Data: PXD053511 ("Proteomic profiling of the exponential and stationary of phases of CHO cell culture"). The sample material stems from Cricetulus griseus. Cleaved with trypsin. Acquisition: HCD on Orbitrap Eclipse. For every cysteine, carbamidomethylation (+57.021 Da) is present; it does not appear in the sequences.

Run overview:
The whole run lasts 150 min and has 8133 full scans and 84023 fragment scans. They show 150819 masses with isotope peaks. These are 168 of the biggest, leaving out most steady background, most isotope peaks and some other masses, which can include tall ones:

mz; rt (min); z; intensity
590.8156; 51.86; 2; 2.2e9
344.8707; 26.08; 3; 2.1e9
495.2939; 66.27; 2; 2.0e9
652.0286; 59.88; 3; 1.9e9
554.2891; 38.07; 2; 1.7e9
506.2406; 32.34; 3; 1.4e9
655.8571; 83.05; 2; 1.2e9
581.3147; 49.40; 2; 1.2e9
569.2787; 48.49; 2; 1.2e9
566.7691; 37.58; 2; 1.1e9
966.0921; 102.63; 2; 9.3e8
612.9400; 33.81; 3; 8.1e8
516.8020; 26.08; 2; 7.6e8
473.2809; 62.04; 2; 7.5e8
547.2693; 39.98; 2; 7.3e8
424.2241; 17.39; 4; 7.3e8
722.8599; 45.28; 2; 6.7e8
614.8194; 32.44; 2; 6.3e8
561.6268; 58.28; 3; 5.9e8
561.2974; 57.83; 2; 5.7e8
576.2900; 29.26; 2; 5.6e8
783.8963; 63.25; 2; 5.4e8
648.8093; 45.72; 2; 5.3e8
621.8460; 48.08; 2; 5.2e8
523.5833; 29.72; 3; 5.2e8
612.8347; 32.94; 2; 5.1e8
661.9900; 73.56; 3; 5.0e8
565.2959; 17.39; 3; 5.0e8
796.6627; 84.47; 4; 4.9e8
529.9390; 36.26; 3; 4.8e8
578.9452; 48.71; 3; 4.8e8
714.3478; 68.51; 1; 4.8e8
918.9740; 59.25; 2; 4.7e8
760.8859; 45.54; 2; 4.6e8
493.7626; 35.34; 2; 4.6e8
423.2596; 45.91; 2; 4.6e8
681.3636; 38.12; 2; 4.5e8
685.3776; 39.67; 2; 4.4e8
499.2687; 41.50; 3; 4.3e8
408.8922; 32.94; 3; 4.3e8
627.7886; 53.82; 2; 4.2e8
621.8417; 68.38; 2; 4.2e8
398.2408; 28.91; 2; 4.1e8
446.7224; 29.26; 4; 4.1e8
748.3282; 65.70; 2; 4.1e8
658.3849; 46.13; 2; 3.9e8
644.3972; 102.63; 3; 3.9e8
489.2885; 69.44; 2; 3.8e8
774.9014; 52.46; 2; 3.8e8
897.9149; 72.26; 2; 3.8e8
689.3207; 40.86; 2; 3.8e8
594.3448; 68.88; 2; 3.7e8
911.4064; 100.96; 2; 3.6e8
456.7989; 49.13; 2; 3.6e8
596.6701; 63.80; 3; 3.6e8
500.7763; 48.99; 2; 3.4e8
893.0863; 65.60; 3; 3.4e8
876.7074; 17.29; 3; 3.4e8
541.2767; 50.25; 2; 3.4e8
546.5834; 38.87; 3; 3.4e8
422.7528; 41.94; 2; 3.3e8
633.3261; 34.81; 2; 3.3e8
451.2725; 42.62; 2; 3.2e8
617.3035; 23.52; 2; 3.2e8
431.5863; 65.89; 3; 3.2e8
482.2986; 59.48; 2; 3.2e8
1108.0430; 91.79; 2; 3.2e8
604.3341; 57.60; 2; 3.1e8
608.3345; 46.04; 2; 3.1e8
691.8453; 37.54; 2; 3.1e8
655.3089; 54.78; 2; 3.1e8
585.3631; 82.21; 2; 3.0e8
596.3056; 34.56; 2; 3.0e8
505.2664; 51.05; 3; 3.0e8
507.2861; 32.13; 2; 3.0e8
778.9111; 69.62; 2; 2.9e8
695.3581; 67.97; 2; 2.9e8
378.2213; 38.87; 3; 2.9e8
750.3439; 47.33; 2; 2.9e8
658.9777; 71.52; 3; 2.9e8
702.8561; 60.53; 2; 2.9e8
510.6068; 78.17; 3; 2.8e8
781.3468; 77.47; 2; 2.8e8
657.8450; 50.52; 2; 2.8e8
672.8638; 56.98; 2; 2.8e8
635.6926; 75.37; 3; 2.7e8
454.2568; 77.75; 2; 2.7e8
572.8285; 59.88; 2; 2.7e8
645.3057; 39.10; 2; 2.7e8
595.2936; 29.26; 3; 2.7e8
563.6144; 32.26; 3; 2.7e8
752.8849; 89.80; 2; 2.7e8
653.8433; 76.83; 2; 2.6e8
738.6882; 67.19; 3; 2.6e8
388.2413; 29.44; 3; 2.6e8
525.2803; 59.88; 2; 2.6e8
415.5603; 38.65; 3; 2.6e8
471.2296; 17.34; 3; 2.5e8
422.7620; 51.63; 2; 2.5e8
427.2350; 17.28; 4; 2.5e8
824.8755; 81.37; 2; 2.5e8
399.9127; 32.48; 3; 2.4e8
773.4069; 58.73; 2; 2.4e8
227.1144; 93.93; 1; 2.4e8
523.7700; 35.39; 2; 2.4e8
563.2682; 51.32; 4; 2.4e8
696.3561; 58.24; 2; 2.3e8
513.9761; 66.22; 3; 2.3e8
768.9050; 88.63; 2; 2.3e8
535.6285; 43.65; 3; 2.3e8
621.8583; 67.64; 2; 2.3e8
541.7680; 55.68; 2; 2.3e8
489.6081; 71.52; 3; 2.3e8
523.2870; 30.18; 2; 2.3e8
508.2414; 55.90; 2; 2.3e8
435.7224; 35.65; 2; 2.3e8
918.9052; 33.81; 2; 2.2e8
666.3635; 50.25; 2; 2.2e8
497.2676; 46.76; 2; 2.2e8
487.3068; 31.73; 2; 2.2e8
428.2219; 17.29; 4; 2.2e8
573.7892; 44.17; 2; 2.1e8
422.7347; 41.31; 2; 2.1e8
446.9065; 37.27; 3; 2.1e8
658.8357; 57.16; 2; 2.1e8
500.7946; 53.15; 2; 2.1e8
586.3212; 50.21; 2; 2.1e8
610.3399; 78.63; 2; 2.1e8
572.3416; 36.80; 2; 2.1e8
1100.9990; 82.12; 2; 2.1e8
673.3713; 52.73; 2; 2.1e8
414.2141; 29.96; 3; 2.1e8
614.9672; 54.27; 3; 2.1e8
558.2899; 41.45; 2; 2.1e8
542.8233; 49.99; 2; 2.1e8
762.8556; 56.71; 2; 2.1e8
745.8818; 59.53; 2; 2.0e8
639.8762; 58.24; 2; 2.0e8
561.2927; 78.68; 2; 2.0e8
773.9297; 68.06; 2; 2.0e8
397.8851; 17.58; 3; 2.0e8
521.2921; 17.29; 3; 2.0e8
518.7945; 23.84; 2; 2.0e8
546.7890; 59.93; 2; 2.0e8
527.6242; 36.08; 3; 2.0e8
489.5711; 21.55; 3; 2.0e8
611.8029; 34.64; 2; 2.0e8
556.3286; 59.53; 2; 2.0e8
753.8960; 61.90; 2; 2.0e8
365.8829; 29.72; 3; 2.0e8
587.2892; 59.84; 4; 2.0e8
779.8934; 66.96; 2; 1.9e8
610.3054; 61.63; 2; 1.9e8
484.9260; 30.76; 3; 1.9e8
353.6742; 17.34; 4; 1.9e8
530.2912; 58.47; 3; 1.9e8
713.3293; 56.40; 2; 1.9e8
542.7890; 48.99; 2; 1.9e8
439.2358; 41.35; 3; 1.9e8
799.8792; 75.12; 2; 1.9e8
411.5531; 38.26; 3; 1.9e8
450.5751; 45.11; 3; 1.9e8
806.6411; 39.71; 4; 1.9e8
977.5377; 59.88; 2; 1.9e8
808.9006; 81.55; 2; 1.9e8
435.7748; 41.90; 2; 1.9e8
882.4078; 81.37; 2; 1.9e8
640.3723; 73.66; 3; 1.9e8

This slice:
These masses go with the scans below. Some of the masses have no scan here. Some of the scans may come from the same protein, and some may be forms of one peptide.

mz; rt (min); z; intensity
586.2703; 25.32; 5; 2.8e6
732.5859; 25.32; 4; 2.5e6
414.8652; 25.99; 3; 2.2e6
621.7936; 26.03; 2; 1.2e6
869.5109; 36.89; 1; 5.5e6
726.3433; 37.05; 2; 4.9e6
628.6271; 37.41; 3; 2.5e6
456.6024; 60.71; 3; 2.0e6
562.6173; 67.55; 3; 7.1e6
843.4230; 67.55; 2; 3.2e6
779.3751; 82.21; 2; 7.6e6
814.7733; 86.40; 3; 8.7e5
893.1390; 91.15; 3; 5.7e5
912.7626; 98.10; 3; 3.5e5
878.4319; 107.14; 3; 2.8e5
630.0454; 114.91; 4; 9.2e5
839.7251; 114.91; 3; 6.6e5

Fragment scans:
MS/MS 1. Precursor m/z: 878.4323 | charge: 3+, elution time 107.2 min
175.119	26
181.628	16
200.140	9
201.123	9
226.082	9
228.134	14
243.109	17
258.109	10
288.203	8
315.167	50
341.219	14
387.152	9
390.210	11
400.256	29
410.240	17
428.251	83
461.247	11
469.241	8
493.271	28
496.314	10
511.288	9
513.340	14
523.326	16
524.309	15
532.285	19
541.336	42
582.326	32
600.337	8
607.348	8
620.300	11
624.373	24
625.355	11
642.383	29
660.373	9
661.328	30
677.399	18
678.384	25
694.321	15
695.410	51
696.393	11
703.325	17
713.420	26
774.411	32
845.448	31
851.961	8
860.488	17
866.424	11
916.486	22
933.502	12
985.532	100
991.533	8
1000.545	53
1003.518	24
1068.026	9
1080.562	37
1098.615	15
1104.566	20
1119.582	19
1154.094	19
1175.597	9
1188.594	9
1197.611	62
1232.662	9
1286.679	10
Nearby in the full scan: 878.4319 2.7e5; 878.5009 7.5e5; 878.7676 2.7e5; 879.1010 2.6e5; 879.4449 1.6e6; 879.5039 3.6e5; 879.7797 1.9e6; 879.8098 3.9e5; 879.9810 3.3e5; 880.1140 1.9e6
Explained peaks: 175.119 is y1 +R, 390.210 is y3 +TN, 461.247 is y4 +A, 532.285 is y5 +A, 661.328 is y6 +E, 774.411 is y7 +I, 845.448 is y8 +A, 916.486 is y9 +A, 1003.518 is y10 +S, 1104.566 is y11 +T, 1175.597 is y12 +A, 1188.594 is y23++, 258.109 is b2 +QE, 387.152 is b3 +E, 694.321 is b12++, 866.424 is b8-H2O
Assignment: QEELGDLVDKEMAATSAAIEAATNR (0.99)
From: Huntingtin-interacting protein 1 (I79_007259, G3HA18)
Another precursor seems to contribute: QLFALSCAAEEQGMLPEDLSGVIR/3 at m/z 878.77, with 288.203 is y2, 660.373 is b6, 985.532 is y9, 1098.615 is y10, 1286.679 is y12

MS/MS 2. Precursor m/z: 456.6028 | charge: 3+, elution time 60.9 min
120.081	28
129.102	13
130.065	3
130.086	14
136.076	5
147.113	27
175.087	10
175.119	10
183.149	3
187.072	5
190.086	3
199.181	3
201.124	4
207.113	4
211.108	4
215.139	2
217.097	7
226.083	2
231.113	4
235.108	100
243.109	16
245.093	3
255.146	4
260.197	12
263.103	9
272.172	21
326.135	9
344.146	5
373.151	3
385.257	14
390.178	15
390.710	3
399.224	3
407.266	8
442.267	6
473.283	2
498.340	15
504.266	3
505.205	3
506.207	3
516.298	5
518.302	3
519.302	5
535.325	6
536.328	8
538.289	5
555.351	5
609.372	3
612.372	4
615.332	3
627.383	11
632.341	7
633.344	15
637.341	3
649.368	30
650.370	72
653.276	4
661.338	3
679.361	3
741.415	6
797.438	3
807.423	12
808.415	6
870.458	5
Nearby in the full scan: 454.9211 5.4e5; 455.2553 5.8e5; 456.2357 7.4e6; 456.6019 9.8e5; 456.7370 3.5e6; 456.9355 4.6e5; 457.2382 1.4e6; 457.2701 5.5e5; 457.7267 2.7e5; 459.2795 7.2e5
Explained peaks: 175.119 is y1 +R, 272.172 is y2 +P, 385.257 is y3 +L, 498.340 is y4 +L, 627.383 is y5 +E, 442.267 is b4, 555.351 is b5 +I, 612.372 is b6 +G, 741.415 is b7 +E, 870.458 is b8 +E, 255.146 is y2-NH3, 609.372 is y5-H2O
Assignment: KIEAIGEELLPR (0.99)
From: Huntingtin-interacting protein 1 (I79_007259, G3HA18)
Another precursor seems to contribute: DFNQFIK/2 at m/z 456.24, with 147.113 is y1, 260.197 is y2, 263.103 is b2, 407.266 is y3, 505.205 is b4, 535.325 is y4, 649.368 is y5

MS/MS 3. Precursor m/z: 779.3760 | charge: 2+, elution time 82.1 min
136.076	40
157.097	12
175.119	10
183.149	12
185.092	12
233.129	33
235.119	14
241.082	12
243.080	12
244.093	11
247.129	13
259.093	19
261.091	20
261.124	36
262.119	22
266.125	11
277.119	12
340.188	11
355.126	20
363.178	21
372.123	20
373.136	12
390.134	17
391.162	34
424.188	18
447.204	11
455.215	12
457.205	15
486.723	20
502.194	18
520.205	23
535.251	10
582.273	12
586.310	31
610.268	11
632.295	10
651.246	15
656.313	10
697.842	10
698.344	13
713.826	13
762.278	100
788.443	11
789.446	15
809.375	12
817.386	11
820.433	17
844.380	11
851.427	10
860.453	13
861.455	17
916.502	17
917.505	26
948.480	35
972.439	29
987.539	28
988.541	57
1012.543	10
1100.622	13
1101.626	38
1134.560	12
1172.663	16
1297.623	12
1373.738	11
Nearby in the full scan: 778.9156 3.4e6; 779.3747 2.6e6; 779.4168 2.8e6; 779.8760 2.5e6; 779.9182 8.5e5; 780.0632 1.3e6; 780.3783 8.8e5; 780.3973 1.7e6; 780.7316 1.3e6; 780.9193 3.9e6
Explained peaks: 247.129 is y2 +DL, 586.310 is y5 +PIE, 851.427 is y7 +HQ, 948.480 is y8 +P, 1134.560 is y9 +W, 1297.623 is y10 +Y, 697.842 is y11++ +P, 261.124 is b2 +YP, 424.188 is b3 +Y, 610.268 is b4 +W, 844.380 is b6 +PH, 972.439 is b7 +Q, 486.723 is b7++, 535.251 is b8++ +P, 656.313 is b10++ +IE, 713.826 is b11++ +D, 233.129 is a2, 582.273 is a4, 340.188 is int PIE, 363.178 is int PHQ, 447.204 is int PYW, 455.215 is int PIED, 809.375 is int PYWPHQ, 136.076 is Imm-Y, 698.344 is y11++ isotope
Assignment: YPYWPHQPIEDL (0.99)
From: ATP synthase peripheral stalk subunit d, mitochondrial (Atp5pd, G3GTF9)
Another precursor seems to contribute: SPSNALAQTLNWVR/2 at m/z 778.92, with 175.119 is y1, 185.092 is b2, 457.205 is b5, 788.443 is y6, 916.502 is y7, 987.539 is y8, 1100.622 is y9

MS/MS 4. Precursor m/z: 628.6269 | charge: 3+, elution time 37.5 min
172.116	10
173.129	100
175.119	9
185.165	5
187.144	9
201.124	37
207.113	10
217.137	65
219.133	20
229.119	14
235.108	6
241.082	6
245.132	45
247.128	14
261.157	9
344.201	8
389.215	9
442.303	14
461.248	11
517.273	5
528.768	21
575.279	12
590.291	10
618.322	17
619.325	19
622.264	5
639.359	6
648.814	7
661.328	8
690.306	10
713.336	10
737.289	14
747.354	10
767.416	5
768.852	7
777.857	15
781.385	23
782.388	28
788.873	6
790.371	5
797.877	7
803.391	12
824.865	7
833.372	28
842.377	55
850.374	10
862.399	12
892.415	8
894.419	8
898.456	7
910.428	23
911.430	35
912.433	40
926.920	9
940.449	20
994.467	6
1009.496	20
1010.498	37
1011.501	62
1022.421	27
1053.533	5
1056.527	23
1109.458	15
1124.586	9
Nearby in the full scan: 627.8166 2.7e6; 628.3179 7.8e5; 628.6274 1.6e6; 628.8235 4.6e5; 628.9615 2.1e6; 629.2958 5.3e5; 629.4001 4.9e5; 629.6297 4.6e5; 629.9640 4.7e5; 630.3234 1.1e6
Explained peaks: 261.157 is y2 +NK, 575.279 is y5 +GQE, 690.306 is y6 +D, 803.391 is y7 +L, 940.449 is y8 +H, 1053.533 is y9 +L, 648.814 is y11++ +DQ, 713.336 is y12++ +E, 777.857 is y13++ +E, 842.377 is y14++ +E, 201.124 is b2 +TV, 768.852 is y13-H2O++, 833.372 is y14-H2O++, 173.129 is a2
Assignment: TVEEEDQLHLDGQENK (0.99)
From: Huntingtin-interacting protein 1 (I79_007259, G3HA18)
Another precursor seems to contribute: MLVEYTQNQK/2 at m/z 627.32, with 245.132 is b2, 344.201 is b3, 389.215 is y3, 517.273 is y4, 618.322 is y5, 781.385 is y6, 910.428 is y7, 1009.496 is y8

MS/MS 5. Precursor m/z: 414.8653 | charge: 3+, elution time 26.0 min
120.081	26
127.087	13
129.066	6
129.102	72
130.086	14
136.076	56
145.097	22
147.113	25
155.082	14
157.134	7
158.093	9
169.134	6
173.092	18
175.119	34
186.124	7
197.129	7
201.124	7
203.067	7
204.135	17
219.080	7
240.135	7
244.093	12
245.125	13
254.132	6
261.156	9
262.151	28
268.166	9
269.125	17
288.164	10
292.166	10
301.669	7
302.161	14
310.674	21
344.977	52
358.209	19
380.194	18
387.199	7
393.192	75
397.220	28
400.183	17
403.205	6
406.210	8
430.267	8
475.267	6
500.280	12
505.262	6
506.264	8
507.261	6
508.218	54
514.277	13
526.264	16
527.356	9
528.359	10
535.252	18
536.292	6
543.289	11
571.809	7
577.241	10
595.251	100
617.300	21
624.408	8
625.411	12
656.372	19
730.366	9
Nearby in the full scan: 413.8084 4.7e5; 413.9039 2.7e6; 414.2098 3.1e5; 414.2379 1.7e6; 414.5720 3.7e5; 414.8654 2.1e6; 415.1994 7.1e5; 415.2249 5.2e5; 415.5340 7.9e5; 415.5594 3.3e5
Explained peaks: 175.119 is y1 +R, 262.151 is y2 +S, 393.192 is y3 +M, 508.218 is y4 +D, 595.251 is y5 +S, 292.166 is b2 +YK, 406.210 is b3 +N, 535.252 is b4 +E, 158.093 is y1-NH3, 245.125 is y2-NH3, 577.241 is y5-H2O, 136.076 is Imm-Y
Assignment: YKNELSDMSR (0.99)
From: Huntingtin-interacting protein 1 (I79_007259, G3HA18)

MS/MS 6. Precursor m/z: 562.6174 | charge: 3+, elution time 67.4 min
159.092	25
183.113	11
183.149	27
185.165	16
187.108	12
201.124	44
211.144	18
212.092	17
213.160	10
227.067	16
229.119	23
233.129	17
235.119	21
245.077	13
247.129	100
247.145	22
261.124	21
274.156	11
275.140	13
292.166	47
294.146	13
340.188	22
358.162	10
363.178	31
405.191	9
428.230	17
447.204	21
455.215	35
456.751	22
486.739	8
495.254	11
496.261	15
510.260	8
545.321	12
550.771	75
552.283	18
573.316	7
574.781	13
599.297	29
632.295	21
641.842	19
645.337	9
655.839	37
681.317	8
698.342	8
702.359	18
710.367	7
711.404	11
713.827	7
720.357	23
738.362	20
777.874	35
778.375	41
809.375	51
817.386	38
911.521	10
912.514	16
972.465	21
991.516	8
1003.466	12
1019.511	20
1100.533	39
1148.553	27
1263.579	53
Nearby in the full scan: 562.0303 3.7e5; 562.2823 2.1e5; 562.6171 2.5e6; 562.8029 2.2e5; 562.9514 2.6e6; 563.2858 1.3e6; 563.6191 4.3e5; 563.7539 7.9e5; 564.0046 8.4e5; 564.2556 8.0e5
Relative to scan 3, the neutral mass is about 128.09 Da heavier. Recurring here: that scan's y2. Moved by the same mass, divided by the ion's charge: scan 3's b3 to 552.283 (b4 here), b4 to 738.362 (b5 here), b7 to 1100.533 (b8 here), b7++ to 550.771 (b8++ here), b8++ to 599.297 (b9++ here).
Explained peaks: 247.129 is y2 +DL, 292.166 is b2 +KY, 552.283 is b4 +PY, 738.362 is b5 +W, 486.739 is b7++ +PH, 1100.533 is b8 +Q, 550.771 is b8++, 599.297 is b9++ +P, 655.839 is b10++ +I, 720.357 is b11++ +E, 777.874 is b12++ +D, 229.119 is y2-H2O, 358.162 is y3-H2O, 274.156 is b2-H2O, 275.140 is b2-NH3, 710.367 is a5, 340.188 is int PIE, 363.178 is int PHQ, 447.204 is int PYW, 455.215 is int PIED, 573.316 is int PHQPI, 681.317 is int PYWPH, 702.359 is int PHQPIE, 809.375 is int PYWPHQ, 159.092 is Imm-W, 778.375 is b12++ isotope
Assignment: KYPYWPHQPIEDL (0.99)
From: ATP synthase peripheral stalk subunit d, mitochondrial (Atp5pd, G3GTF9)

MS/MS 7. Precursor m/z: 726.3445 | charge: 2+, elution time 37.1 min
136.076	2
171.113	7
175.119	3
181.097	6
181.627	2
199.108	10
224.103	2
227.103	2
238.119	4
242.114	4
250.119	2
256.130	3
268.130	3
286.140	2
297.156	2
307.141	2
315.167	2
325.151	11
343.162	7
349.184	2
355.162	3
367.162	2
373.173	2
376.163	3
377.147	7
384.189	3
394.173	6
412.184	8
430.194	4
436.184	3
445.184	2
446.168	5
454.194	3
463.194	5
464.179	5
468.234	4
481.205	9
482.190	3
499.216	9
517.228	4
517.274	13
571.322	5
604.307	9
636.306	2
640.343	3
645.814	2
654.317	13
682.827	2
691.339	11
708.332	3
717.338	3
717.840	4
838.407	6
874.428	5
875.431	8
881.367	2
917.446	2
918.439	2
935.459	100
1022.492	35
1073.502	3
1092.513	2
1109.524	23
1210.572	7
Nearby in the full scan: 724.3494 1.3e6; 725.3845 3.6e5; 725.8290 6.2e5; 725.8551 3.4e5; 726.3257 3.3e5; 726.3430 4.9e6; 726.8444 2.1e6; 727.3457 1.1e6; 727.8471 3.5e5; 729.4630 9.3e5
Explained peaks: 175.119 is y1 +R, 349.184 is y3 +SS, 517.274 is y5 +PA, 604.307 is y6 +S, 691.339 is y7 +S, 838.407 is y8 +F, 935.459 is y9 +P, 468.234 is y9++, 1022.492 is y10 +S, 1109.524 is y11 +S, 1210.572 is y12 +T, 654.317 is y13++ +P, 682.827 is y14++ +G, 242.114 is b3 +SGP, 343.162 is b4 +T, 430.194 is b5 +S, 517.228 is b6 +S, 917.446 is y9-H2O, 918.439 is y9-NH3, 224.103 is b3-H2O, 325.151 is b4-H2O, 412.184 is b5-H2O, 499.216 is b6-H2O, 315.167 is a4, 717.338 is parent-H2O++, 171.113 is int PT-CO, 181.097 is int PT-H2O, 199.108 is int PT, 238.119 is int GPT-H2O, 256.130 is int GPT, 268.130 is int PTS-H2O, 286.140 is int PTS, 373.173 is int PTSS, 717.840 is parent-H2O++ isotope
Assignment: SGPTSSPFSSPASSR (0.99)
From: Huntingtin-interacting protein 1 (I79_007259, G3HA18)

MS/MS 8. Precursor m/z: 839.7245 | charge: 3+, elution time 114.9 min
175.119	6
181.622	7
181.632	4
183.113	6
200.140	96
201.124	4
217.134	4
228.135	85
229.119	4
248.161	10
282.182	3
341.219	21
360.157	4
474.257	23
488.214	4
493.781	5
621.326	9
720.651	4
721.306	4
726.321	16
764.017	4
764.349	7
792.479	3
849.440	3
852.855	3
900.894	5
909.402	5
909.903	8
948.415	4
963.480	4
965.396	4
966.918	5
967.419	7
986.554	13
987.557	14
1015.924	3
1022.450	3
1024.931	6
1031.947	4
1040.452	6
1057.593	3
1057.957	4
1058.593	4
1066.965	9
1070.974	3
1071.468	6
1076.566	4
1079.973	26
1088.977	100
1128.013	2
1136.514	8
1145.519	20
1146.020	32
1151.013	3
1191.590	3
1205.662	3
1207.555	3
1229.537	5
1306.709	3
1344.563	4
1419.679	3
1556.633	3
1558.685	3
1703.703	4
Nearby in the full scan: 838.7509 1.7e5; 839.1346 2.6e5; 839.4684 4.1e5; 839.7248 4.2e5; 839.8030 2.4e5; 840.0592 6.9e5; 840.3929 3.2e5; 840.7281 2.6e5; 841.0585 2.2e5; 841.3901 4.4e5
Explained peaks: 248.161 is y2 +TK, 474.257 is y4 +PE, 621.326 is y5 +F, 849.440 is y7 +EV, 963.480 is y8 +N, 1076.566 is y9 +L, 1191.590 is y10 +D, 1344.563 is y11 +D[Cation:Ca], 1558.685 is y13 +TI, 909.402 is y15++ +QM, 966.918 is y16++ +D, 1040.452 is y17++ +F, 1088.977 is y18++ +P, 726.321 is y18+++, 1145.519 is y19++ +I, 764.017 is y19+++, 228.135 is b2 +NI, 341.219 is b3 +I, 229.119 is y4-NH3++, 900.894 is y15-NH3++, 1079.973 is y18-H2O++, 1136.514 is y19-H2O++, 200.140 is a2, 360.157 is int PFD, 488.214 is int PFDQ, 764.349 is y19+++ isotope, 909.903 is y15++ isotope, 967.419 is y16++ isotope, 1146.020 is y19++ isotope
Assignment: NIIPFDQMTIDDLNEVFPETK plus a calcium ion in place of two protons (+37.947 Da), site not determined (0.90)
From: ATP synthase peripheral stalk subunit d, mitochondrial (Atp5pd, G3GTF9)

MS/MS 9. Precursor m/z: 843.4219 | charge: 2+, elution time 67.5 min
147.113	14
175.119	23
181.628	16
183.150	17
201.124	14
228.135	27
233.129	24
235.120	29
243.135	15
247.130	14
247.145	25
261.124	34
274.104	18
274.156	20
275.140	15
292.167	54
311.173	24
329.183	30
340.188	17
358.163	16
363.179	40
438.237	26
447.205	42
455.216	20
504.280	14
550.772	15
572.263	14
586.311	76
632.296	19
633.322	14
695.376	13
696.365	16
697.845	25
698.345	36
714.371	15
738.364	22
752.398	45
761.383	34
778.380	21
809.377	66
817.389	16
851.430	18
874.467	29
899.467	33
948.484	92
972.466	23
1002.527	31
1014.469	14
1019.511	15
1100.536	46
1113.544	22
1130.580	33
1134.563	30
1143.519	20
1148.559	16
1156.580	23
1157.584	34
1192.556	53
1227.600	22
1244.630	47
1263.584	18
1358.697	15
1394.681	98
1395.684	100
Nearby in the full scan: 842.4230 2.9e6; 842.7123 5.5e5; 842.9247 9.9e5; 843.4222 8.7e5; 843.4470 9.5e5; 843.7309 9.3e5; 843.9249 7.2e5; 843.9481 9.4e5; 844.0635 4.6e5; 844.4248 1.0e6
The same neutral mass as scan 6, in a different charge state and at about the same time. The peaks in common include that scan's b2, b5, b8, b8++ and y2.
Explained peaks: 247.130 is y2 +DL, 586.311 is y5 +PIE, 714.371 is y6 +Q, 851.430 is y7 +H, 948.484 is y8 +P, 1134.563 is y9 +W, 1394.681 is y11 +PY, 697.845 is y11++, 292.167 is b2 +KY, 738.364 is b5 +PYW, 1100.536 is b8 +PHQ, 550.772 is b8++, 358.163 is y3-H2O, 696.365 is y6-H2O, 274.156 is b2-H2O, 275.140 is b2-NH3, 340.188 is int PIE, 363.179 is int PHQ, 447.205 is int PYW, 455.216 is int PIED, 809.377 is int PYWPHQ, 698.345 is y11++ isotope, 1395.684 is y11 isotope
Assignment: KYPYWPHQPIEDL (0.99)
From: ATP synthase peripheral stalk subunit d, mitochondrial (Atp5pd, G3GTF9)
Another precursor seems to contribute: INTLNQQIQEELSR/2 at m/z 843.45, with 175.119 is y1, 228.135 is b2, 329.183 is b3, 504.280 is y4, 633.322 is y5, 761.383 is y6, 874.467 is y7, 1002.527 is y8, 1130.580 is y9, 1244.630 is y10

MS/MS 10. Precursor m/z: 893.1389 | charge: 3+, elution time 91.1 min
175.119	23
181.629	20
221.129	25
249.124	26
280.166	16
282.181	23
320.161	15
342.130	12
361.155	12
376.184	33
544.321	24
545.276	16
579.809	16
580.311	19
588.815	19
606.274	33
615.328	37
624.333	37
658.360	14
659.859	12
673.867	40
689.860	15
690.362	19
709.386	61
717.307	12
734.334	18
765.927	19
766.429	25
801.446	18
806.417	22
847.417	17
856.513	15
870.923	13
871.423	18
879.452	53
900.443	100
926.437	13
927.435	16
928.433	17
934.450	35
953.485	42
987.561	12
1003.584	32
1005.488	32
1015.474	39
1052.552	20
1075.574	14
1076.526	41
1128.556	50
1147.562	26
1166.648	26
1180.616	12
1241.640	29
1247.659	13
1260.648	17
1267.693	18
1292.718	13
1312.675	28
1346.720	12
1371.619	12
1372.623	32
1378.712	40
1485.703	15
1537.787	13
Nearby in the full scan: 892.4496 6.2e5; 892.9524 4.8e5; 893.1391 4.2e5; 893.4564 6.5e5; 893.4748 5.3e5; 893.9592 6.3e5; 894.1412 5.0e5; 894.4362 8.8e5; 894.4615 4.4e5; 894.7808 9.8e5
Explained peaks: 376.184 is y3 +KDN, 606.274 is y5 +TE, 734.334 is y6 +Q, 847.417 is y7 +L, 934.450 is y8 +S, 1005.488 is y9 +A, 1076.526 is y10 +A, 1147.562 is y11 +A, 1260.648 is y12 +L, 879.452 is b8, 1075.574 is b10 +PV, 588.815 is b11++ +T, 1247.659 is b12 +A, 624.333 is b12++, 1346.720 is b13 +V, 673.867 is b13++, 709.386 is b14++ +A, 765.927 is b15++ +L, 801.446 is b16++ +A, 717.307 is y6-NH3, 579.809 is b11-H2O++, 615.328 is b12-H2O++, 580.311 is b11-H2O++ isotope, 766.429 is b15++ isotope
Assignment: MQLHGIAQPVTAVALAAASLQTEKDN (0.99)
From: GA-binding protein alpha chain (I79_011929, G3HMG5)

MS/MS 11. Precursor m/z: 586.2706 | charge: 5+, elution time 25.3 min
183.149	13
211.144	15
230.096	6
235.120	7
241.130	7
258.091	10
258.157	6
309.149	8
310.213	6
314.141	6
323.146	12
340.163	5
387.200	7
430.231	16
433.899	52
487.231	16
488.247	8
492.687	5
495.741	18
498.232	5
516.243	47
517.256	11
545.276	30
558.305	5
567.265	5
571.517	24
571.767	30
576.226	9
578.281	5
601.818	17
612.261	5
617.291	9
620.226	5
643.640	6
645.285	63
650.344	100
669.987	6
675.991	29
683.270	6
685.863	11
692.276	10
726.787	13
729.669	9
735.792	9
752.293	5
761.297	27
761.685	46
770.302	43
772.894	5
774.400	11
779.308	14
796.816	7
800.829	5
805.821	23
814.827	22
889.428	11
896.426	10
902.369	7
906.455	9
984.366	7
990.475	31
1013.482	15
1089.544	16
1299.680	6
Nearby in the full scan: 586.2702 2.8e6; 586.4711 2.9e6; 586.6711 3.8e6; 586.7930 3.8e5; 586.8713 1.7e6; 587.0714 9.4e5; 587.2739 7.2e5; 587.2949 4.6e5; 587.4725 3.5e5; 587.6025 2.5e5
Explained peaks: 430.231 is y4, 774.400 is y7 +KES, 889.428 is y8 +D, 990.475 is y9 +T, 495.741 is y9++, 1089.544 is y10 +V, 545.276 is y10++, 601.818 is y11++ +L, 1299.680 is y12 +P, 650.344 is y12++, 433.899 is y12+++, 685.863 is y13++ +A, 772.894 is y15++ +SS, 896.426 is y17++ +SC, 643.640 is y18+++ +H, 1013.482 is y19++ +P, 675.991 is y19+++, 761.685 is y21+++ +PC, 258.157 is b2 +TR, 387.200 is b3 +E, 516.243 is b4 +E, 645.285 is b5 +E, 323.146 is b5++, 902.369 is b7 +PC, 612.261 is b10++ +PHS, 692.276 is b11++ +C, 735.792 is b12++ +S, 779.308 is b13++ +S, 814.827 is b14++ +A, 487.231 is y9-NH3++, 241.130 is b2-NH3, 498.232 is b4-H2O, 314.141 is b5-H2O++, 683.270 is b11-H2O++, 726.787 is b12-H2O++, 770.302 is b13-H2O++, 805.821 is b14-H2O++, 488.247 is a4, 617.291 is a5, 183.149 is int PL-CO, 211.144 is int PL, 230.096 is int PC-CO, 235.120 is int PH, 258.091 is int PC, 310.213 is int PLV
Assignment: TREEEPCPHSCSSAPLVTDKESPGEK (0.99)
From: Huntingtin-interacting protein 1 (I79_007259, G3HA18)

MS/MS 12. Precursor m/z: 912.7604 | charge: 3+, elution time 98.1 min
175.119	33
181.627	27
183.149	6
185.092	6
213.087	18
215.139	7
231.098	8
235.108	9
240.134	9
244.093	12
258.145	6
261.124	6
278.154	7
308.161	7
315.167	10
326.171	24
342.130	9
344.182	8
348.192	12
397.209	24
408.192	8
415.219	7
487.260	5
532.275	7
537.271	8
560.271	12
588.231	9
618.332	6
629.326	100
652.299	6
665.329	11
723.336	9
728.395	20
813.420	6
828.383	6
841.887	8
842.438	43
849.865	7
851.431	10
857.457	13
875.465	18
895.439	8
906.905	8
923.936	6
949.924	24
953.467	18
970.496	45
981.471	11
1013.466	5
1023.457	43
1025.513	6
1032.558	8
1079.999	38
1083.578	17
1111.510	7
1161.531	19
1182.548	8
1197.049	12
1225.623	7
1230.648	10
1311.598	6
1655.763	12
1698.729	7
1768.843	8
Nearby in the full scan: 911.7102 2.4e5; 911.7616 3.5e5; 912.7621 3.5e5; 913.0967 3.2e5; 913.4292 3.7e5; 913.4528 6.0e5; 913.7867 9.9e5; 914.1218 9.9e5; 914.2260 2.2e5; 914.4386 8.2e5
Explained peaks: 278.154 is y2 +MK, 537.271 is y5 +STA, 652.299 is y6 +D, 723.336 is y7 +A, 851.431 is y8 +K, 1111.510 is y10 +ME, 1182.548 is y11 +A, 1311.598 is y12 +E, 1698.729 is y15 +EEE, 849.865 is y15++, 949.924 is y17++ +SL, 1023.457 is y18++ +F, 1079.999 is y19++ +L, 1161.531 is y20++ +Y, 1197.049 is y21++ +A, 231.098 is b2 +ET, 344.182 is b3 +L, 415.219 is b4 +A, 261.124 is y2-NH3, 213.087 is b2-H2O, 326.171 is b3-H2O, 397.209 is b4-H2O, 560.271 is b5-H2O, 315.167 is int KAD, 348.192 is int LAY
Assignment: ETLAYLFSLEEEEAMEKADSTAMK (0.99)
From: Huntingtin-interacting protein 1 (I79_007259, G3HA18)

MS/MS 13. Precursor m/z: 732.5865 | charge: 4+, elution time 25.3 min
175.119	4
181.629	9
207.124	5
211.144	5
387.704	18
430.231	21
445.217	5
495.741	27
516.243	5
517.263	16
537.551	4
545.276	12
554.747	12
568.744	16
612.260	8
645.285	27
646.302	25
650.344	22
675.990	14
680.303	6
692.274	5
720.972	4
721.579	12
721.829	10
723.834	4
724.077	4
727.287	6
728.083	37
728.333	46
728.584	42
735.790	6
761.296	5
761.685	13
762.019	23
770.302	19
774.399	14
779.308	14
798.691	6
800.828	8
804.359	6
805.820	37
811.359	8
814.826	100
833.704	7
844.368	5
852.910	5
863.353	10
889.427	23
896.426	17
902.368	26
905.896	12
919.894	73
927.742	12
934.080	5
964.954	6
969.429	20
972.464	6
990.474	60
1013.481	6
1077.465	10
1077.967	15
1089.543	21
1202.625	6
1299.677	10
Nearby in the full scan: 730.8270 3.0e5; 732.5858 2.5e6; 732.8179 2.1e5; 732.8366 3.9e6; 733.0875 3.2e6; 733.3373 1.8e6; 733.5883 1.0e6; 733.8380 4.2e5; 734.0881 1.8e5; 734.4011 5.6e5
Same neutral mass as scan 11, at another charge and at about the same time. Recurring here: that scan's y10, y10++, y12, y12++, y17++, y19++, y19+++ and y21+++.
Explained peaks: 430.231 is y4, 517.263 is y5 +S, 646.302 is y6 +E, 774.399 is y7 +K, 387.704 is y7++, 889.427 is y8 +D, 445.217 is y8++, 990.474 is y9 +T, 495.741 is y9++, 1089.543 is y10 +V, 545.276 is y10++, 1202.625 is y11 +L, 1299.677 is y12 +P, 650.344 is y12++, 852.910 is y16++, 896.426 is y17++ +S, 964.954 is y18++ +H, 1013.481 is y19++ +P, 675.990 is y19+++, 761.685 is y21+++ +PC, 516.243 is b4, 645.285 is b5 +E, 902.368 is b7 +PC, 568.744 is b9++ +PH, 612.260 is b10++ +S, 692.274 is b11++ +C, 735.790 is b12++ +S, 779.308 is b13++ +S, 814.826 is b14++ +A, 863.353 is b15++ +P, 919.894 is b16++ +L, 969.429 is b17++ +V, 680.303 is b18+++ +T, 1077.465 is b19++ +D, 804.359 is b21+++ +KE, 927.742 is b25+++, 972.464 is y9-H2O, 770.302 is b13-H2O++, 805.820 is b14-H2O++, 728.083 is parent-H2O++++, 728.333 is parent-NH3++++, 211.144 is int PL, 728.584 is parent-NH3++++ isotope, 762.019 is y21+++ isotope, 1077.967 is b19++ isotope
Assignment: TREEEPCPHSCSSAPLVTDKESPGEK (0.99)
From: Huntingtin-interacting protein 1 (I79_007259, G3HA18)

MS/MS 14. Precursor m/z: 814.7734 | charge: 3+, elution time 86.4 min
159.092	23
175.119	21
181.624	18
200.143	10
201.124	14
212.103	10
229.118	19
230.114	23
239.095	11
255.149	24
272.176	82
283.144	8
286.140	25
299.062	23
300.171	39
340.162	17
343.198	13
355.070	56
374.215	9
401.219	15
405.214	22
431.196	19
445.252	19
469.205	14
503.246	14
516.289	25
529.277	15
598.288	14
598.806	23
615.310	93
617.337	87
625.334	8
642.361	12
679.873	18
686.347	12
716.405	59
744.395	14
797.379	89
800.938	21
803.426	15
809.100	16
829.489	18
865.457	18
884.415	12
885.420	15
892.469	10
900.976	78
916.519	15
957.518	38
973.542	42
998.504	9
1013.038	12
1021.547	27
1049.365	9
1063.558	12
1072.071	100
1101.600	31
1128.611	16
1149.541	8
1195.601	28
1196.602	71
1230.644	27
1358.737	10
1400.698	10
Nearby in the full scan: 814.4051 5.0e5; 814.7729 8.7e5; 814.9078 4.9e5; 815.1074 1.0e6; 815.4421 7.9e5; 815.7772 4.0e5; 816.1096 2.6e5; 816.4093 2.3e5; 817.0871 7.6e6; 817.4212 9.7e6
Explained peaks: 175.119 is y1 +R, 374.215 is y3 +AQ, 445.252 is y4 +A, 516.289 is y5 +A, 617.337 is y6 +T, 716.405 is y7 +V, 829.489 is y8 +L, 916.519 is y9 +S, 973.542 is y10 +G, 1101.600 is y11 +Q, 1230.644 is y12 +E, 1358.737 is y13 +K, 679.873 is y13++, 744.395 is y14++ +E, 800.938 is y15++ +L, 865.457 is y16++ +E, 900.976 is y17++ +A, 957.518 is y18++ +I, 1021.547 is y19++ +Q, 1072.071 is y20++ +T, 1128.611 is y21++ +L, 300.171 is b2 +WL, 401.219 is b3 +T, 529.277 is b4 +Q, 642.361 is b5 +I, 892.469 is y17-NH3++, 1013.038 is y19-NH3++, 1063.558 is y20-NH3++, 625.334 is b5-NH3, 272.176 is a2, 809.100 is parent-NH3+++, 201.124 is int SL, 212.103 is int TQ-H2O, 230.114 is int TQ, 343.198 is int LTQ, 159.092 is Imm-W
Assignment: WLTQIAELEKEQGSLVTAAAQR (0.99)
From: Huntingtin-interacting protein 1 (I79_007259, G3HA18)

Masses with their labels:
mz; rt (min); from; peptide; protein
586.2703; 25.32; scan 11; TREEEPCPHSCSSAPLVTDKESPGEK; Huntingtin-interacting protein 1 (G3HA18)
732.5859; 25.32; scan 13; TREEEPCPHSCSSAPLVTDKESPGEK; Huntingtin-interacting protein 1 (G3HA18)
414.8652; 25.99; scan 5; YKNELSDMSR; Huntingtin-interacting protein 1 (G3HA18)
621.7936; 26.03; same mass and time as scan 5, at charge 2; YKNELSDMSR; Huntingtin-interacting protein 1 (G3HA18)
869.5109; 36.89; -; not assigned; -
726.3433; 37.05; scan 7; SGPTSSPFSSPASSR; Huntingtin-interacting protein 1 (G3HA18)
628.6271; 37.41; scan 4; TVEEEDQLHLDGQENK; Huntingtin-interacting protein 1 (G3HA18)
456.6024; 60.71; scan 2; KIEAIGEELLPR; Huntingtin-interacting protein 1 (G3HA18)
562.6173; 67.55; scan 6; KYPYWPHQPIEDL; Atp5pd
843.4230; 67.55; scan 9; KYPYWPHQPIEDL; Atp5pd
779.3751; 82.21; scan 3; YPYWPHQPIEDL; Atp5pd
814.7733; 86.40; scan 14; WLTQIAELEKEQGSLVTAAAQR; Huntingtin-interacting protein 1 (G3HA18)
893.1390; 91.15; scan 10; MQLHGIAQPVTAVALAAASLQTEKDN; GA-binding protein alpha chain (G3HMG5)
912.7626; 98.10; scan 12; ETLAYLFSLEEEEAMEKADSTAMK; Huntingtin-interacting protein 1 (G3HA18)
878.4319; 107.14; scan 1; QEELGDLVDKEMAATSAAIEAATNR; Huntingtin-interacting protein 1 (G3HA18)
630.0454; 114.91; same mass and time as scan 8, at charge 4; NIIPFDQMTIDDLNEVFPETK + a calcium ion in place of two protons (+37.947 Da) (site open); Atp5pd
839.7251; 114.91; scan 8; NIIPFDQMTIDDLNEVFPETK plus a calcium ion in place of two protons (+37.947 Da), site not determined; Atp5pd

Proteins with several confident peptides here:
- Scans 1, 2, 4, 5, 7, 11, 12, 13 and 14: 8 peptides of Huntingtin-interacting protein 1 (I79_007259, G3HA18). These scans cover residues 161-170, 610-631, 782-805, 810-821, 827-851, 1147-1162, 1253-1267 and 1278-1303 of its 2050 residues.
- Scans 3, 6, 8 and 9: 3 peptides of ATP synthase peripheral stalk subunit d, mitochondrial (Atp5pd, G3GTF9). These scans cover residues 124-144 and 149-161 of its 161 residues.